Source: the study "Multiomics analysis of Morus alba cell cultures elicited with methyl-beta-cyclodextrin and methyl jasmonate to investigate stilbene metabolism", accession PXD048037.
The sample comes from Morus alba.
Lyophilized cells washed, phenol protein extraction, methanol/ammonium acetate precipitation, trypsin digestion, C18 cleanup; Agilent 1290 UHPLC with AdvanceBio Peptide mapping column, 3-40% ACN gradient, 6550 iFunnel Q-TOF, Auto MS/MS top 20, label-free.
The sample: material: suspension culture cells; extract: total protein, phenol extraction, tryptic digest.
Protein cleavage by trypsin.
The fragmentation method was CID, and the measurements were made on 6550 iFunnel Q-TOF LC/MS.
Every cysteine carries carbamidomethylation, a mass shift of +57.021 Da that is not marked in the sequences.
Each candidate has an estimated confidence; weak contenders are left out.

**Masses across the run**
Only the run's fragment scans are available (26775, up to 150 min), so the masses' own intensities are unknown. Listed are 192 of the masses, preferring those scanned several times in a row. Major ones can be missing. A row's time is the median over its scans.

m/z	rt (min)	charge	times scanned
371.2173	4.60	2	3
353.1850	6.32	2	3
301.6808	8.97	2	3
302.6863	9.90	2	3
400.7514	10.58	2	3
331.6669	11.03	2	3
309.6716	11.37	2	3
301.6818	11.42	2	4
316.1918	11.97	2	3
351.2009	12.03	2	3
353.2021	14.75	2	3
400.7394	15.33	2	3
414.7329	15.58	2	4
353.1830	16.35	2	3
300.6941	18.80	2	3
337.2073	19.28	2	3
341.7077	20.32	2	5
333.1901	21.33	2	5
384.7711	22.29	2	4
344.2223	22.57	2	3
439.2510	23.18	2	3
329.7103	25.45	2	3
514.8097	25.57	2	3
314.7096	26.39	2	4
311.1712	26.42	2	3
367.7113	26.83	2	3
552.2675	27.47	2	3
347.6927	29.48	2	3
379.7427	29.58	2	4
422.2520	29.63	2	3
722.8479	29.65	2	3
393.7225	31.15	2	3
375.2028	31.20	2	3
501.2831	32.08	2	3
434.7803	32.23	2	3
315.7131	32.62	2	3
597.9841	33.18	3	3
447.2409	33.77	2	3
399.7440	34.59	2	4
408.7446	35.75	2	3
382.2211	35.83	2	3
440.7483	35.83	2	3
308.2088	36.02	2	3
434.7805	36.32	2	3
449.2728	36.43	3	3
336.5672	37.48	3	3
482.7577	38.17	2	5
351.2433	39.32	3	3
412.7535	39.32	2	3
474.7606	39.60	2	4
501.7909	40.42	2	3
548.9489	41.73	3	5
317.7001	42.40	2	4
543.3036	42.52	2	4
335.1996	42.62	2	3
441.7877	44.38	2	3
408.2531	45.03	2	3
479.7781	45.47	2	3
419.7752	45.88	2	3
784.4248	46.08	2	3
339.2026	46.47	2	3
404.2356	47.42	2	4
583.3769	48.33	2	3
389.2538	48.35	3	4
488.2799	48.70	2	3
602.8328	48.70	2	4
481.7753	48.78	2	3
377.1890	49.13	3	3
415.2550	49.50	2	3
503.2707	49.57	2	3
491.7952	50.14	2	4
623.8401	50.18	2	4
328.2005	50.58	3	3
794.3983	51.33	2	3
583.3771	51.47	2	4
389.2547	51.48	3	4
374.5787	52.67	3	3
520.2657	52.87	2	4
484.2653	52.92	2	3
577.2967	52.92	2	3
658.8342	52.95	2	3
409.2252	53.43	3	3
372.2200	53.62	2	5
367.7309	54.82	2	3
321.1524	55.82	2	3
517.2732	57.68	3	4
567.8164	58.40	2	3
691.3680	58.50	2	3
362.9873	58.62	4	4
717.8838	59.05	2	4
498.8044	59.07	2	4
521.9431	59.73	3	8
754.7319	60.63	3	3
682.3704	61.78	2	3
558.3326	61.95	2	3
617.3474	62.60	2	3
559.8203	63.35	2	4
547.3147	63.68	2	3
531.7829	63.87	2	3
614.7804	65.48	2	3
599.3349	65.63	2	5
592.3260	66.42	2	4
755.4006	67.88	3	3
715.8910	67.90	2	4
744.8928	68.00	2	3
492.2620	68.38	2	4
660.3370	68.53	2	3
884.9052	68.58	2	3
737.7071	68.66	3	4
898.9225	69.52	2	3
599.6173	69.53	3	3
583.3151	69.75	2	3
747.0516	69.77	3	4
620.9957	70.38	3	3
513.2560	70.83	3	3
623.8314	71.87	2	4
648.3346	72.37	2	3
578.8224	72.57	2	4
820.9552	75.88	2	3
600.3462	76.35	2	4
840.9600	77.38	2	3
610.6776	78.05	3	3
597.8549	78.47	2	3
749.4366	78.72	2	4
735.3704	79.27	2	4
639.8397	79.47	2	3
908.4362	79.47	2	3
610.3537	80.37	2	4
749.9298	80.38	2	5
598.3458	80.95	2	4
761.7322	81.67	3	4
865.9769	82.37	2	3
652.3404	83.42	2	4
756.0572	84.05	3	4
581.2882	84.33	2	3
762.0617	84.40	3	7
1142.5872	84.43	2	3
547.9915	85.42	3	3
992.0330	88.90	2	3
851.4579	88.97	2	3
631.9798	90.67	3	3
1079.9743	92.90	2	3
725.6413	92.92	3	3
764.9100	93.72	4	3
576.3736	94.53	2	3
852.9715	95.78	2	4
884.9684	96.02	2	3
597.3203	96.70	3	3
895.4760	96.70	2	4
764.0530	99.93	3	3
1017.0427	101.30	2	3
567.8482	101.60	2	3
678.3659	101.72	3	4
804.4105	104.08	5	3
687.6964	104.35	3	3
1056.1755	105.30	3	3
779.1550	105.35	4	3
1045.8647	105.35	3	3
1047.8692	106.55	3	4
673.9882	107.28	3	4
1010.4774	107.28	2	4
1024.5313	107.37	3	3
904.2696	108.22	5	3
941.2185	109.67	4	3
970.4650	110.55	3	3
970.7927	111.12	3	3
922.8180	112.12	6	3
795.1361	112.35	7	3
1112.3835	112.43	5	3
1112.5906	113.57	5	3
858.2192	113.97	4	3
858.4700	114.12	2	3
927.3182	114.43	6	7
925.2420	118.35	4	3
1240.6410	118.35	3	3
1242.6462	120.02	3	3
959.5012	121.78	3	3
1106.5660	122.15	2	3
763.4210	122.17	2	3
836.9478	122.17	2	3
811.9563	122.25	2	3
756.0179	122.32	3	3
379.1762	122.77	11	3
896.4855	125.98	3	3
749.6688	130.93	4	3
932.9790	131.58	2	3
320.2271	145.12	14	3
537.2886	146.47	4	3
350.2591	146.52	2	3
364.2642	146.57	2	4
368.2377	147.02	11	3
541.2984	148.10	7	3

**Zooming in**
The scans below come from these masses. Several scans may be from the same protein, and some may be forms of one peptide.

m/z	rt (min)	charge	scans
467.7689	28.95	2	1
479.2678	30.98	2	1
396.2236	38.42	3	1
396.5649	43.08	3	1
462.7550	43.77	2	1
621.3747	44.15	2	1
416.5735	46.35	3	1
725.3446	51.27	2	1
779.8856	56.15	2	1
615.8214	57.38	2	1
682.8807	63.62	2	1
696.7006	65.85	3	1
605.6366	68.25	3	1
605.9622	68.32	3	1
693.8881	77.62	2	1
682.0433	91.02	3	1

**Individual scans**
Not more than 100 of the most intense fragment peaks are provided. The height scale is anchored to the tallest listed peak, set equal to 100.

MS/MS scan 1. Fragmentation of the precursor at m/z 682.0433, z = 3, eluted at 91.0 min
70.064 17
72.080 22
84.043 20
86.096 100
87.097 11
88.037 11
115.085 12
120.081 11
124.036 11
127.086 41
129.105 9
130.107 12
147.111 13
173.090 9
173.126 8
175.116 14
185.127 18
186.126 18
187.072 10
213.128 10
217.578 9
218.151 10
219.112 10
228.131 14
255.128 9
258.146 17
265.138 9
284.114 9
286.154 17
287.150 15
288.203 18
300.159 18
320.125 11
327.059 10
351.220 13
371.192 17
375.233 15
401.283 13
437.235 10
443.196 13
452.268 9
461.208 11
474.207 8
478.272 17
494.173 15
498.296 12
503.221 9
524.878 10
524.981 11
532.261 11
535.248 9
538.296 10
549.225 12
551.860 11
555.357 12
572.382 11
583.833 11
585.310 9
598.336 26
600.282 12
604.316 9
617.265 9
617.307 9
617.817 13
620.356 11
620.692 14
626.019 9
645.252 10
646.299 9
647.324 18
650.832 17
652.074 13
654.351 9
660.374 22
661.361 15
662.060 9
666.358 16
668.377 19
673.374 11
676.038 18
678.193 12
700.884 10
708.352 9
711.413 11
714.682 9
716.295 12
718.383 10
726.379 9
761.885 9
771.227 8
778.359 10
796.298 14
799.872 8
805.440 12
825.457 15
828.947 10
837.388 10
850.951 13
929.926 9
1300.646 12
Top hit: DALAETDKITLETAK[Carbamyl]LLR
Confidence: 40%
Also possible: none of these (60%)
Source protein: V-type proton ATPase catalytic subunit A (L484_003800, W9S238, Morus notabilis), if the peptide is right
Peak labels:
86.096 immonium L/I
84.043 immonium E-H2O
300.159 b3
288.203 y2
676.038 parent-H2O(3+)
371.192 b4
650.832 b12(2+)
175.116 y1
401.283 y3
1300.646 b12
555.357 y4-NH3
572.382 y4
828.947 y14-NH3(2+)
187.072 b2

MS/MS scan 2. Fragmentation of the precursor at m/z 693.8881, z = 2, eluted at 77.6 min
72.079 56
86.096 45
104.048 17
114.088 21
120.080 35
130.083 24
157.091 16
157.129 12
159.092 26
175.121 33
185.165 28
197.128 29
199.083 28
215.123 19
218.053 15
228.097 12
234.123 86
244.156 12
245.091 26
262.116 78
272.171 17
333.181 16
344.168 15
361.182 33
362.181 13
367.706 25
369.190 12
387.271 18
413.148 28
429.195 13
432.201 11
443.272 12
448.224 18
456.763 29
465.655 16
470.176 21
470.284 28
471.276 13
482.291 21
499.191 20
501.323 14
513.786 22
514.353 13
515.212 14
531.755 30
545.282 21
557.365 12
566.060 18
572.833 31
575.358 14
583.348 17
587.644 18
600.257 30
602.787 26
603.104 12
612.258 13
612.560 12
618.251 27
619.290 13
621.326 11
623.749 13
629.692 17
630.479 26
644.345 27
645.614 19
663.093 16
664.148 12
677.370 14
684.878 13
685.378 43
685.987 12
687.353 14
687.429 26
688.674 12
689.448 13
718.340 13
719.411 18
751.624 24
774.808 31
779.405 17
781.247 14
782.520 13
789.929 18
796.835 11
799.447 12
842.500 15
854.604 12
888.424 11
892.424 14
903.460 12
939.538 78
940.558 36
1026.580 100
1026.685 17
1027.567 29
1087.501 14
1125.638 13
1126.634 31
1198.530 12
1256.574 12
Top hit: NFVSPPNMIVIR
Confidence: 90%
Source protein: protein-synthesizing GTPase (L484_027155, W9SQ95, Morus notabilis)
Peak labels:
1026.580 y9
234.123 a2
939.538 y8
262.116 b2
72.079 immonium V
86.096 immonium L/I
685.378 parent-NH3(2+)
120.080 immonium F
175.121 y1
361.182 b3
470.284 y8(2+)
245.091 b2-NH3
513.786 y9(2+)
545.282 b5
448.224 b4
387.271 y3
842.500 y7
684.878 parent-H2O(2+)
1125.638 y10

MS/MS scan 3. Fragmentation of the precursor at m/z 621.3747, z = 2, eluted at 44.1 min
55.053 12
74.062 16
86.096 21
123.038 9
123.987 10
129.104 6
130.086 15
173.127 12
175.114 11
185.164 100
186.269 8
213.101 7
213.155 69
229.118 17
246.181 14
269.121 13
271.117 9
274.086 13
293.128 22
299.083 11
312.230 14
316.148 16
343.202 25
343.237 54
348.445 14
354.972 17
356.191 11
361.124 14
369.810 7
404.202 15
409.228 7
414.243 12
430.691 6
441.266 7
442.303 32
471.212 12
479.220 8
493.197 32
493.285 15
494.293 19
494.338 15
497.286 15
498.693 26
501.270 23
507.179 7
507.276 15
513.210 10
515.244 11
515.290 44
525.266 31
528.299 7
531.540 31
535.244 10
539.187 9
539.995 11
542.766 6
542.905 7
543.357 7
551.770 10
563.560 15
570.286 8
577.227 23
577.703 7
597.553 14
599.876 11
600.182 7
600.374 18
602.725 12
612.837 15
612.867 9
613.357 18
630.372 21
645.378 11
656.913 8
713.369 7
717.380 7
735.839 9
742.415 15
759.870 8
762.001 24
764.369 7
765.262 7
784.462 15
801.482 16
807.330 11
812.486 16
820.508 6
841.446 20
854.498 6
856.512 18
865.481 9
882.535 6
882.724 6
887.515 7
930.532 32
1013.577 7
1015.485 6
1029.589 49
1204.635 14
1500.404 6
Top hit: IVVEK[Carbamyl]STVPVK
Confidence: 90%
Source protein: UDP-glucose 6-dehydrogenase (L484_021004, W9R4P1, Morus notabilis)
Peak labels:
185.164 a2
343.237 y3
1029.589 y9
442.303 y4
930.532 y8
630.372 y6
86.096 immonium L/I
613.357 y6-NH3
801.482 y7
130.086 y1-NH3
784.462 y7-NH3
246.181 y2
312.230 b3
612.867 parent-NH3(2+)
543.357 y5
441.266 b4
129.104 y1-H2O

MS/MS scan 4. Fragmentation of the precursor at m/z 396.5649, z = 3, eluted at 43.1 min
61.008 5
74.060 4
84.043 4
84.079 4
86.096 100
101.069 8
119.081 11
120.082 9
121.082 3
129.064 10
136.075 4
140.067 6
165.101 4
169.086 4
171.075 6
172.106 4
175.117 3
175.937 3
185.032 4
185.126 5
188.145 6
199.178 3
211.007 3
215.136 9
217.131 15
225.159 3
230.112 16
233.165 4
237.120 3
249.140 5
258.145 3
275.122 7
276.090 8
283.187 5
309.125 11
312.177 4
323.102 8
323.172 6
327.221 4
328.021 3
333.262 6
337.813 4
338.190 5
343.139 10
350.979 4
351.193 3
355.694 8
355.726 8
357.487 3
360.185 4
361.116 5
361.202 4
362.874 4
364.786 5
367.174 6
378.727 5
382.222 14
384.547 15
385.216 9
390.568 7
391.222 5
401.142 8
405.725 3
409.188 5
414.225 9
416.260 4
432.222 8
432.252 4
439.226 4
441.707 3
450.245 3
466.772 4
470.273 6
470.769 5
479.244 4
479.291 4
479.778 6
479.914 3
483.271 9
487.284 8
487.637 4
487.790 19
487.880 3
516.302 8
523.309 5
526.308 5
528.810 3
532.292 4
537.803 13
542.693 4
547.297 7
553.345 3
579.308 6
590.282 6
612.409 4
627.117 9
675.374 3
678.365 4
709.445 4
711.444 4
Top hit: unassigned

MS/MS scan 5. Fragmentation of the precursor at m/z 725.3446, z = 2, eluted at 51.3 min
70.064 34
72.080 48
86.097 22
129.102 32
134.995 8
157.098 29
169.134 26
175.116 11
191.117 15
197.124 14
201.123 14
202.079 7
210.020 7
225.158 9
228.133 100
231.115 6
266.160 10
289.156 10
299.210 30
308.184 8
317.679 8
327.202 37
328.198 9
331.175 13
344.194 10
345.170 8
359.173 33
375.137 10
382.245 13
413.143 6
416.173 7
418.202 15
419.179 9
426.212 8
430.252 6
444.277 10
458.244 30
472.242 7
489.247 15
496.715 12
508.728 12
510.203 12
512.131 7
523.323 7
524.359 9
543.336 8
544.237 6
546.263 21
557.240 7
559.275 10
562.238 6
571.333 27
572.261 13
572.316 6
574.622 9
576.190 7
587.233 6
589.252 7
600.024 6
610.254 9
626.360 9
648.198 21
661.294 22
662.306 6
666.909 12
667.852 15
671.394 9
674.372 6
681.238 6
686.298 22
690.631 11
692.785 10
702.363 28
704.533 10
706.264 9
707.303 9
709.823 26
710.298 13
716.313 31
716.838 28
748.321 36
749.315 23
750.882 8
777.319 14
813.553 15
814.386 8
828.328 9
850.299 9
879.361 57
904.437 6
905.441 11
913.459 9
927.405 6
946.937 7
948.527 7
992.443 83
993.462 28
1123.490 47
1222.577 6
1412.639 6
Top hit: VGAVMLMSDGAENR
Confidence: 99%
Source protein: VWFA domain-containing protein (L484_023908, W9R5A0, Morus notabilis)
Peak labels:
228.133 b3
992.443 y9
879.361 y8
72.080 immonium V
1123.490 y10
327.202 b4
748.321 y7
359.173 internal-GAVM
129.102 a2
299.210 a4
458.244 b5
157.098 b2
702.363 b7
716.838 parent-NH3(2+)
571.333 b6
661.294 y6
86.097 immonium L/I
546.263 y5
418.202 y3
489.247 y4
175.116 y1
289.156 y2
231.115 internal-VM
562.238 y10(2+)
1222.577 y11
904.437 b9
674.372 a7

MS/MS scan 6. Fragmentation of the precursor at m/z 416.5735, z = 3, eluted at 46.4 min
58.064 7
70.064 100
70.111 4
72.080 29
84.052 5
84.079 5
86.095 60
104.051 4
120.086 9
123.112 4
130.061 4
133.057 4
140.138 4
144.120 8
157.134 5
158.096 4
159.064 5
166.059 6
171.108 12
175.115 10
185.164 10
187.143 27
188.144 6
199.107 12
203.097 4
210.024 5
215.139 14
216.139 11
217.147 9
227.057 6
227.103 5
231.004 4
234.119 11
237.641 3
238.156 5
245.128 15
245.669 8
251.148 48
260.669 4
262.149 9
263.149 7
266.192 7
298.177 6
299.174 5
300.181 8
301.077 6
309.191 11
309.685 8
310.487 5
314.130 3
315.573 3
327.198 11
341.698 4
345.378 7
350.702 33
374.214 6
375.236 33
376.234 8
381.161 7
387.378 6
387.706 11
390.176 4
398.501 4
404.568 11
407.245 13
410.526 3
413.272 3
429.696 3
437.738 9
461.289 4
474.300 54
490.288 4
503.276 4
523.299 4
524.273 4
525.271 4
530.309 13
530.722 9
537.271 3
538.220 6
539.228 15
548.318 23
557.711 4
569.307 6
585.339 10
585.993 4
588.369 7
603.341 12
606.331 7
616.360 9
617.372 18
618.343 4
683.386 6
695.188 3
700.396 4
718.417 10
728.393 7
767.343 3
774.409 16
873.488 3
Top hit: LHPLSPEVISR
Confidence: 99%
Source protein: protein-synthesizing GTPase (L484_027155, W9SQ95, Morus notabilis)
Peak labels:
70.064 immonium P
86.095 immonium L/I
474.300 y4
251.148 b2
375.236 y3
350.702 y6(2+)
72.080 immonium V
548.318 b5
774.409 b7
245.128 y2-NH3
530.309 b5-H2O
603.341 y5
199.107 internal-PE-CO
387.706 b7(2+)
585.339 y5-H2O
175.115 y1
262.149 y2
298.177 internal-PLS
227.103 internal-PE
341.698 y6-H2O(2+)
700.396 y6
461.289 b4
490.288 y9-H2O(2+)
873.488 b8

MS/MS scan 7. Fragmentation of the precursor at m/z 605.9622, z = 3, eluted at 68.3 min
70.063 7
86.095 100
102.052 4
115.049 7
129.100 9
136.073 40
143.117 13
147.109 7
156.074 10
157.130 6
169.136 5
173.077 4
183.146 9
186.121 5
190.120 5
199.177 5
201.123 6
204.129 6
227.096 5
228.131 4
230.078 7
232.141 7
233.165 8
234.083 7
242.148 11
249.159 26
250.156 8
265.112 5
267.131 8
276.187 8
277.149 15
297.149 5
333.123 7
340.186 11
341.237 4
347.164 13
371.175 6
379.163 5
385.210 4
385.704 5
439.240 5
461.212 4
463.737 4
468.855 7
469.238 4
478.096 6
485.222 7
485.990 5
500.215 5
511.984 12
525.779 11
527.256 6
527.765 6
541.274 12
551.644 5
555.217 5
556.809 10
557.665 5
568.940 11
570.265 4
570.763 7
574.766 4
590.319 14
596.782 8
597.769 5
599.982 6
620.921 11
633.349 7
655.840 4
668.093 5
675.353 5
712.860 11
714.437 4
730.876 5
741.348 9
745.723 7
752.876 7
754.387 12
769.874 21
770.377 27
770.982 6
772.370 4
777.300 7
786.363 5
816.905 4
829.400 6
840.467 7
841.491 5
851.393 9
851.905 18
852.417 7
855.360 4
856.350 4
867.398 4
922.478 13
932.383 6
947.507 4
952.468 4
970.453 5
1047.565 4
Top hit: IYDNMQ[Deamidated]KPAFIFDGR
Confidence: 85%
Also possible: IYDN[Deamidated]MQKPAFIFDGR (15%)
The fragments leave the site open.
Source protein: UDP-glucose 6-dehydrogenase (L484_021004, W9R4P1, Morus notabilis)
Peak labels (top candidate):
86.095 immonium L/I
136.073 immonium Y
770.377 y13(2+)
249.159 a2
851.905 y14(2+)
277.149 b2
590.319 y10(2+)
922.478 y8
347.164 y3
754.387 y6
712.860 y12(2+)
596.782 b10-NH3(2+)
232.141 y2
70.063 immonium P
655.840 y11(2+)

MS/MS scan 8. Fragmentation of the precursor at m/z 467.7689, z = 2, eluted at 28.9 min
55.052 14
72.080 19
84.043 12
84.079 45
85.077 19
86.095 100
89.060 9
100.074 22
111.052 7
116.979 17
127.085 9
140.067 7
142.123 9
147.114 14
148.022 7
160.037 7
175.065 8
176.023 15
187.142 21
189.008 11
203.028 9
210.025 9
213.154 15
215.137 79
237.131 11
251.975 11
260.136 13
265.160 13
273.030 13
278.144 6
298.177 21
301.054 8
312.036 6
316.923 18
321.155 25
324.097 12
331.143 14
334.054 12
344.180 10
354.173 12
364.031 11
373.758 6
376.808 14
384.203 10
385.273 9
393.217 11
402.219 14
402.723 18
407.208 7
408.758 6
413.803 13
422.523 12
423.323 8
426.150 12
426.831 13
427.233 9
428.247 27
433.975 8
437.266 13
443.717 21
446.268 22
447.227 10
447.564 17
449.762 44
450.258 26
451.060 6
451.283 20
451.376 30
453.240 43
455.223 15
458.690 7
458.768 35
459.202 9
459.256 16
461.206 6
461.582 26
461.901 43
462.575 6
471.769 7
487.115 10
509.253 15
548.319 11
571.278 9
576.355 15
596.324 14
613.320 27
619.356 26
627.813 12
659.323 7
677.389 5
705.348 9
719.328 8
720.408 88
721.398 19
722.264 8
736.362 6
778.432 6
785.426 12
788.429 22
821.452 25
Top hit: LTTAKVMK[Carbamyl]
Confidence: 60%
Also possible: LTTAK[Carbamyl]VMK (25%); none of these (15%)
The fragments leave the site open.
Source protein: VWFA domain-containing protein (L484_023908, W9R5A0, Morus notabilis)
Peak labels (top candidate):
86.095 immonium L/I
720.408 y6
215.137 b2
84.079 immonium K-NH3
458.768 parent-H2O(2+)
619.356 y5
321.155 y2
821.452 y7
298.177 b3-H2O
187.142 a2
72.080 immonium V
459.256 parent-NH3(2+)
402.219 y7-H2O(2+)
548.319 y4

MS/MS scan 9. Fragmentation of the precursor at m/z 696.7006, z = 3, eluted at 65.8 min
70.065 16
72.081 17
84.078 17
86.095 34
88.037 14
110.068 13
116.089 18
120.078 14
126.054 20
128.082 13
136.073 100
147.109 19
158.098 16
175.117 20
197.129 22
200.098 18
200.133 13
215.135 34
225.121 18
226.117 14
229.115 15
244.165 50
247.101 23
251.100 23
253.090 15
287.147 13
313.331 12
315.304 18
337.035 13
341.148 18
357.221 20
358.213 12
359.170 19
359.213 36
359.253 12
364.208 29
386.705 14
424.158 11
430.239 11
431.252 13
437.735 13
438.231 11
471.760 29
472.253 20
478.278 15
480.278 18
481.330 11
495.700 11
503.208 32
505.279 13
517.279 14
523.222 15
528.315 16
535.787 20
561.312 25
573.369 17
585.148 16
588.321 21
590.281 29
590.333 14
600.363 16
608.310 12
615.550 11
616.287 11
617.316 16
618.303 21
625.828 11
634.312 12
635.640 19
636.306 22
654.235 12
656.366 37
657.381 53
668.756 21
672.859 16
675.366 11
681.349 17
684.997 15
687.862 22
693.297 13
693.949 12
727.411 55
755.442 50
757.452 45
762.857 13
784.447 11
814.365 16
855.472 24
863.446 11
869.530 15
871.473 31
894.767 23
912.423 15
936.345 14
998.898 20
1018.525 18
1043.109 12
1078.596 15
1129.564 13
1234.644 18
Top hit: GPLHGVPVNAQYQPLGGLDR
Confidence: 90%
Source protein: Acetyl-CoA carboxylase 1 (L484_021539, W9RSS8, Morus notabilis)
Peak labels:
136.073 immonium Y
727.411 y7
86.095 immonium L/I
871.473 b9
471.760 b10(2+)
364.208 y7(2+)
561.312 b6
855.472 y8
535.787 b11(2+)
175.117 y1
1018.525 y9
681.349 b13(2+)
72.081 immonium V
70.065 immonium P
617.316 b12(2+)
1129.564 y10-NH3
608.310 b12-H2O(2+)

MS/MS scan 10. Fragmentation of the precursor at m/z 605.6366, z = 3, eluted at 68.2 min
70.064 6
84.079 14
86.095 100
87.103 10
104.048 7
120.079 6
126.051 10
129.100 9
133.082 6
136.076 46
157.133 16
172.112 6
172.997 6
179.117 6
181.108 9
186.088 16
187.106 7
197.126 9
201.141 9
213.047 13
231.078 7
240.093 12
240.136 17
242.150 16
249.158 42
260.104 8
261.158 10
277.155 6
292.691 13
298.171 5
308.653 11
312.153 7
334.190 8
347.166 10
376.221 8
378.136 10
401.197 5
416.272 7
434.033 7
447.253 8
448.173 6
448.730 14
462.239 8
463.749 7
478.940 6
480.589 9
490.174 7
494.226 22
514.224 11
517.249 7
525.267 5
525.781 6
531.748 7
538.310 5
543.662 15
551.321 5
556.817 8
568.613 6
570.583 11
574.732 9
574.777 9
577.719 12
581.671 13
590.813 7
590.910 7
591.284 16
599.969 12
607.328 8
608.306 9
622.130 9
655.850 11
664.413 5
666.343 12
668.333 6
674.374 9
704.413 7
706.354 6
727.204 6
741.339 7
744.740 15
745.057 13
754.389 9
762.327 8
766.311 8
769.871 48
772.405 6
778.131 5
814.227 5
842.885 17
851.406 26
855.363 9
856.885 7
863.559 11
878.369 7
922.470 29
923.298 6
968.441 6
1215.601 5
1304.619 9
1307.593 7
Relative to scan 7, the neutral mass is about 0.98 Da lighter. Shared peaks include that scan's b2, y3, y6 and y8. Moved by the same mass, divided by the ion's charge: that scan's y13(2+) to 769.871, y14(2+) to 851.406.
Top hit: IYDNMQKPAFIFDGR
Confidence: 99%
Source protein: UDP-glucose 6-dehydrogenase (L484_021004, W9R4P1, Morus notabilis)
Peak labels:
86.095 immonium L/I
769.871 y13(2+)
136.076 immonium Y
249.158 a2
922.470 y8
851.406 y14(2+)
494.226 y4
842.885 y14-NH3(2+)
599.969 parent-NH3(3+)
347.166 y3
754.389 y6
1304.619 b11-NH3
607.328 y5
525.781 y9(2+)
277.155 b2
120.079 immonium F
70.064 immonium P

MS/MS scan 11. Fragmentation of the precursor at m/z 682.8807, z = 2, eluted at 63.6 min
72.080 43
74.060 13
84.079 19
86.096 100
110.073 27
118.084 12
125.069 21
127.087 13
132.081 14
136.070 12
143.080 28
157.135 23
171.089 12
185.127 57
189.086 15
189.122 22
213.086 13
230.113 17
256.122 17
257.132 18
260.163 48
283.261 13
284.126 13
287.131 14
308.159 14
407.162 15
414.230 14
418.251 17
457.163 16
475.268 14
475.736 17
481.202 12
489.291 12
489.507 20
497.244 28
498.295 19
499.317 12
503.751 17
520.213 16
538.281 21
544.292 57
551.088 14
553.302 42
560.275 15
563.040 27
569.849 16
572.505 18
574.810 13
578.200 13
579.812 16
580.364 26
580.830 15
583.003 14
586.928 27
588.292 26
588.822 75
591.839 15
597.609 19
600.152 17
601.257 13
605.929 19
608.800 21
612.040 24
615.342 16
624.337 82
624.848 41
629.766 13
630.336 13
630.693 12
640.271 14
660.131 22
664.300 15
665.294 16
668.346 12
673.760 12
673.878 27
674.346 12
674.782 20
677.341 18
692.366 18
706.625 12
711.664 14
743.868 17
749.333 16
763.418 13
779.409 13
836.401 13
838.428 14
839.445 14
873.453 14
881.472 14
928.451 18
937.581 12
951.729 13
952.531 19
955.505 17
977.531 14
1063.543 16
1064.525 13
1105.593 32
Top hit: LATQILEHAQAAV
Confidence: 99%
Source protein: Eukaryotic translation initiation factor 3 subunit E (L484_016559, W9R6I1, Morus notabilis)
Peak labels:
86.096 immonium L/I
624.337 b12(2+)
588.822 b11(2+)
544.292 b10-H2O(2+)
185.127 b2
260.163 y3
72.080 immonium V
553.302 b10(2+)
1105.593 b10
110.073 immonium H
673.878 parent-H2O(2+)
157.135 a2
189.122 y2
579.812 b11-H2O(2+)
615.342 b12-H2O(2+)
838.428 y8
977.531 b9
414.230 b4
74.060 immonium T
118.084 y1

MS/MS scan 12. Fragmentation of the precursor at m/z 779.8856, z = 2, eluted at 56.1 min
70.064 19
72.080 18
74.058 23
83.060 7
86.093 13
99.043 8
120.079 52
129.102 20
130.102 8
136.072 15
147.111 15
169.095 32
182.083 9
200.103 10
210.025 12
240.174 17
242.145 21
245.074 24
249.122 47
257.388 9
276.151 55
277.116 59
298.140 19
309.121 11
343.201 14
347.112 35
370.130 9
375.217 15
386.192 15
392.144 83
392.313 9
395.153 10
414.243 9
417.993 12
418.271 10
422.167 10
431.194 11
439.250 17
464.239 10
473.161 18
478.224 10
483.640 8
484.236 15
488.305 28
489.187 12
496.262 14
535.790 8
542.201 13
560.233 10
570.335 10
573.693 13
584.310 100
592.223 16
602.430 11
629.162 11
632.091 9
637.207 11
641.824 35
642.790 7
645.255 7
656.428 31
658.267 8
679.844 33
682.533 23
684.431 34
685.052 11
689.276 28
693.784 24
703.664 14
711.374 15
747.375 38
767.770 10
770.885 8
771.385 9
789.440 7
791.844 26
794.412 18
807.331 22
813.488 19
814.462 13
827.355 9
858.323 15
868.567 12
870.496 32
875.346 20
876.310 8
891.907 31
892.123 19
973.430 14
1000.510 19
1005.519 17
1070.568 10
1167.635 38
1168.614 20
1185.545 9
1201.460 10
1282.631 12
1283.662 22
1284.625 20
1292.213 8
Top hit: FEDPAEGEPVLVEK
Confidence: 99%
Source protein: V-type proton ATPase catalytic subunit A (L484_003800, W9S238, Morus notabilis)
Peak labels:
584.310 y11(2+)
392.144 b3
277.116 b2
276.151 y2
120.079 immonium F
249.122 a2
1167.635 y11
641.824 y12(2+)
684.431 y6
870.496 y8
488.305 y4
689.276 b6
875.346 b8
129.102 y1-H2O
813.488 y7
298.140 internal-PAE
70.064 immonium P
72.080 immonium V
439.250 internal-EPVL
375.217 y3
147.111 y1
1282.631 y12
560.233 b5
1070.568 y10
771.385 parent-NH3(2+)
535.790 y10(2+)
770.885 parent-H2O(2+)

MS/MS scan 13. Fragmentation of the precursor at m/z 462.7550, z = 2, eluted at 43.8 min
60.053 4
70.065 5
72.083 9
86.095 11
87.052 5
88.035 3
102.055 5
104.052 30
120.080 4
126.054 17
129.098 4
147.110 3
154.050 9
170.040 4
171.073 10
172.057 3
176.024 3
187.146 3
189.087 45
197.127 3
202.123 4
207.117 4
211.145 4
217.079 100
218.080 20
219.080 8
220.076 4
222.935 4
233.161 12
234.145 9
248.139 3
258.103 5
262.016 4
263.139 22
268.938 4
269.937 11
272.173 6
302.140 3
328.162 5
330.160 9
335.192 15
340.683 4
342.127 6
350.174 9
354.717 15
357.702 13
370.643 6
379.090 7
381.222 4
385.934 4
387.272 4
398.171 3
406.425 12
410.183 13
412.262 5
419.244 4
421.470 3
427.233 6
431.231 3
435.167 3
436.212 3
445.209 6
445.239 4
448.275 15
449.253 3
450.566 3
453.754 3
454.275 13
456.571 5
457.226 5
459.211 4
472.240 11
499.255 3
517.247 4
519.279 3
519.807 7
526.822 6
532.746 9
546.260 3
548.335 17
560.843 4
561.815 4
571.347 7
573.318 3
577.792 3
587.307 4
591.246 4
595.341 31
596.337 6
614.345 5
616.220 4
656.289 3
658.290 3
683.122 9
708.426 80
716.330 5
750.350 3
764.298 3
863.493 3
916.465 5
Top hit: SELFITSK
Confidence: 99%
Source protein: Putative NAD(P)H-dependent oxidoreductase 1 (L484_012247, W9RMY9, Morus notabilis)
Peak labels:
217.079 b2
708.426 y6
189.087 a2
595.341 y5
354.717 y6(2+)
448.275 y4
335.192 y3
86.095 immonium L/I
234.145 y2
330.160 b3
102.055 immonium E
120.080 immonium F
419.244 y7(2+)
453.754 parent-H2O(2+)
147.110 y1

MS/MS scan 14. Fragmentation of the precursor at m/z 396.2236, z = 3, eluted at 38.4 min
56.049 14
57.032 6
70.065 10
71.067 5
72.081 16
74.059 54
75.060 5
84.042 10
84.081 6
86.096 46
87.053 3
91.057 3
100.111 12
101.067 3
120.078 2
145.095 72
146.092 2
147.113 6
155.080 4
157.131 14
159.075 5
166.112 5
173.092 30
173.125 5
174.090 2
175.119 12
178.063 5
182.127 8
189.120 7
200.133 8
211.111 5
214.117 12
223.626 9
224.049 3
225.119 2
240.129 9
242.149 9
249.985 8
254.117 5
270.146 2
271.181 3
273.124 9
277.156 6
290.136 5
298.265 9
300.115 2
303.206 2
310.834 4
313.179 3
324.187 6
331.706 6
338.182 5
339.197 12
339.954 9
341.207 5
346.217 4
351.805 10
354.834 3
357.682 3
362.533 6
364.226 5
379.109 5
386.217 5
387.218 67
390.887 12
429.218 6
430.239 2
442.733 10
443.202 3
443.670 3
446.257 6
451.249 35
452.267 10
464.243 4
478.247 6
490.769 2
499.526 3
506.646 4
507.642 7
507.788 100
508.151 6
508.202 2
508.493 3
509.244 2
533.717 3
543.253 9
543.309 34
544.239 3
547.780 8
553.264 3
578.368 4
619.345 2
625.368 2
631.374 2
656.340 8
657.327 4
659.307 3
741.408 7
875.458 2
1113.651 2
Top hit: TALQVLDDRR
Confidence: 99%
Source protein: VWFA domain-containing protein (L484_023908, W9R5A0, Morus notabilis)
Peak labels:
507.788 y8(2+)
145.095 a2
387.218 y6(2+)
74.059 a1
86.096 immonium L/I
451.249 y7(2+)
543.309 y9(2+)
173.092 b2
72.081 immonium V
175.119 y1
442.733 y7-NH3(2+)
543.253 y4-H2O
242.149 internal-LQ
223.626 y3(2+)
656.340 y5-H2O
741.408 b7
429.218 y3-NH3
166.112 y2(2+)
155.080 b2-H2O
657.327 y5-NH3
544.239 y4-NH3

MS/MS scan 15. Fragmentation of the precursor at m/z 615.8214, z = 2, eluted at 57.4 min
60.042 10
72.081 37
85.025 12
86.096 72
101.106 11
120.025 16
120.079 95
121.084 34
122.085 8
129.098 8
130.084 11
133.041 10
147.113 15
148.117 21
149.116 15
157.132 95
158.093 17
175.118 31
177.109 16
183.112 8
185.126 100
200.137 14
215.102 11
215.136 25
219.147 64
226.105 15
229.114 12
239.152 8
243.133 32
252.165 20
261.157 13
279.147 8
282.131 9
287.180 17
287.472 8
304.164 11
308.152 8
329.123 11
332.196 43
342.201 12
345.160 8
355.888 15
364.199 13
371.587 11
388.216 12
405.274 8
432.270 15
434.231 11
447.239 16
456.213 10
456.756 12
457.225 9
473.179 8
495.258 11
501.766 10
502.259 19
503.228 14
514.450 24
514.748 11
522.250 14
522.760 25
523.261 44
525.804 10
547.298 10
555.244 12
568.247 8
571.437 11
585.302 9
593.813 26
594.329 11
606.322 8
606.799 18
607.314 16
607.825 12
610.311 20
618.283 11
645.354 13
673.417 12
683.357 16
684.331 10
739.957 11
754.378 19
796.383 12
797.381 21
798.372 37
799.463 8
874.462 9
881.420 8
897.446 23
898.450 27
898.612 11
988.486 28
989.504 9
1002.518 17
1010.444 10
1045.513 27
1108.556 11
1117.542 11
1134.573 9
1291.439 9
Top hit: LEDDLVELER
Confidence: 90%
Source protein: oligopeptidase A (L484_016118, W9RQH4, Morus notabilis)
Peak labels:
86.096 immonium L/I
72.081 immonium V
243.133 b2
175.118 y1
988.486 y8
215.136 a2
606.799 parent-H2O(2+)
158.093 y1-NH3
645.354 y5
796.383 b7-H2O
1117.542 y9
304.164 y2
473.179 b4

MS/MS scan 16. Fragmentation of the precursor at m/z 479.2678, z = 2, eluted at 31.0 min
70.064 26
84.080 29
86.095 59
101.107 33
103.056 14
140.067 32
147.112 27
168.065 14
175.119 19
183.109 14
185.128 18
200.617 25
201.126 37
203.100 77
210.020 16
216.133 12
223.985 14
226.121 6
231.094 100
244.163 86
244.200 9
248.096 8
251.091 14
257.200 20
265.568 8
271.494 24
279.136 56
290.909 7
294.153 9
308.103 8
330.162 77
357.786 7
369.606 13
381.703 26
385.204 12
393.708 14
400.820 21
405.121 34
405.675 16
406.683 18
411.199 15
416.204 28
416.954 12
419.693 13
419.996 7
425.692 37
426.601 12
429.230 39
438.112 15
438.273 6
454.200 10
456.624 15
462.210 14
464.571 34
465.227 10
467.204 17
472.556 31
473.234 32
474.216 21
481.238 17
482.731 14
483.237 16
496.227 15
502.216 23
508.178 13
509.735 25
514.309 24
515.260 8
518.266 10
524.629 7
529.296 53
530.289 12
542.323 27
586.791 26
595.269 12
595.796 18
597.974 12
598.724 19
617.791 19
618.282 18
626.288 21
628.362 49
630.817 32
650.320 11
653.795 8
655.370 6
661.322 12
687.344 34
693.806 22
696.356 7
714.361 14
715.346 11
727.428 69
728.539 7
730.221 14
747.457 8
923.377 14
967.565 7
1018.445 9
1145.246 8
Top hit: TEVVIGDPK
Confidence: 99%
Source protein: Universal stress protein A-like protein (L484_007710, W9SLX9, Morus notabilis)
Peak labels:
231.094 b2
244.163 y2
203.100 a2
330.162 b3
727.428 y7
86.095 immonium L/I
529.296 y5
628.362 y6
429.230 b4
101.107 immonium K
84.080 immonium K-NH3
416.204 y4
147.112 y1
542.323 b5
70.064 immonium P
714.361 b7
385.204 internal-VIGD
696.356 b7-H2O

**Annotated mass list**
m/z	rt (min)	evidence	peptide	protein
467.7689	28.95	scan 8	LTTAKVMK[Carbamyl] (site uncertain)	VWFA domain-containing protein (W9R5A0)
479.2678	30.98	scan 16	TEVVIGDPK	Universal stress protein A-like protein (W9SLX9)
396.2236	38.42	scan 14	TALQVLDDRR	VWFA domain-containing protein (W9R5A0)
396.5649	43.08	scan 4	unassigned	-
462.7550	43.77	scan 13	SELFITSK	Putative NAD(P)H-dependent oxidoreductase 1 (W9RMY9)
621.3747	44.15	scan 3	IVVEK[Carbamyl]STVPVK	UDP-glucose 6-dehydrogenase (W9R4P1)
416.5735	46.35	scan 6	LHPLSPEVISR	protein-synthesizing GTPase (W9SQ95)
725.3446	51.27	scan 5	VGAVMLMSDGAENR	VWFA domain-containing protein (W9R5A0)
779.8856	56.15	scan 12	FEDPAEGEPVLVEK	V-type proton ATPase catalytic subunit A (W9S238)
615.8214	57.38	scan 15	LEDDLVELER	oligopeptidase A (W9RQH4)
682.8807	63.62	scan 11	LATQILEHAQAAV	Eukaryotic translation initiation factor 3 subunit E (W9R6I1)
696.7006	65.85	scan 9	GPLHGVPVNAQYQPLGGLDR	Acetyl-CoA carboxylase 1 (W9RSS8)
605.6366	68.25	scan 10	IYDNMQKPAFIFDGR	UDP-glucose 6-dehydrogenase (W9R4P1)
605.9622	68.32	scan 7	IYDNMQ[Deamidated]KPAFIFDGR (site uncertain)	UDP-glucose 6-dehydrogenase (W9R4P1)
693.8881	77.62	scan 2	NFVSPPNMIVIR	protein-synthesizing GTPase (W9SQ95)
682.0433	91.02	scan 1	DALAETDKITLETAK[Carbamyl]LLR (only a guess)	V-type proton ATPase catalytic subunit A (W9S238), if the peptide is right

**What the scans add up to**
- Scans 2 and 6: 2 peptides of protein-synthesizing GTPase (L484_027155, W9SQ95, Morus notabilis). These scans cover residues 19-29 and 241-252 of its 464 residues.
- Scans 3, 7 and 10: 2 peptides of UDP-glucose 6-dehydrogenase (L484_021004, W9R4P1, Morus notabilis). These scans cover residues 122-132 and 433-447 of its 480 residues.
- Scans 5, 8 and 14: 3 peptides of VWFA domain-containing protein (L484_023908, W9R5A0, Morus notabilis). These scans cover residues 150-159, 165-178 and 355-362 of its 524 residues.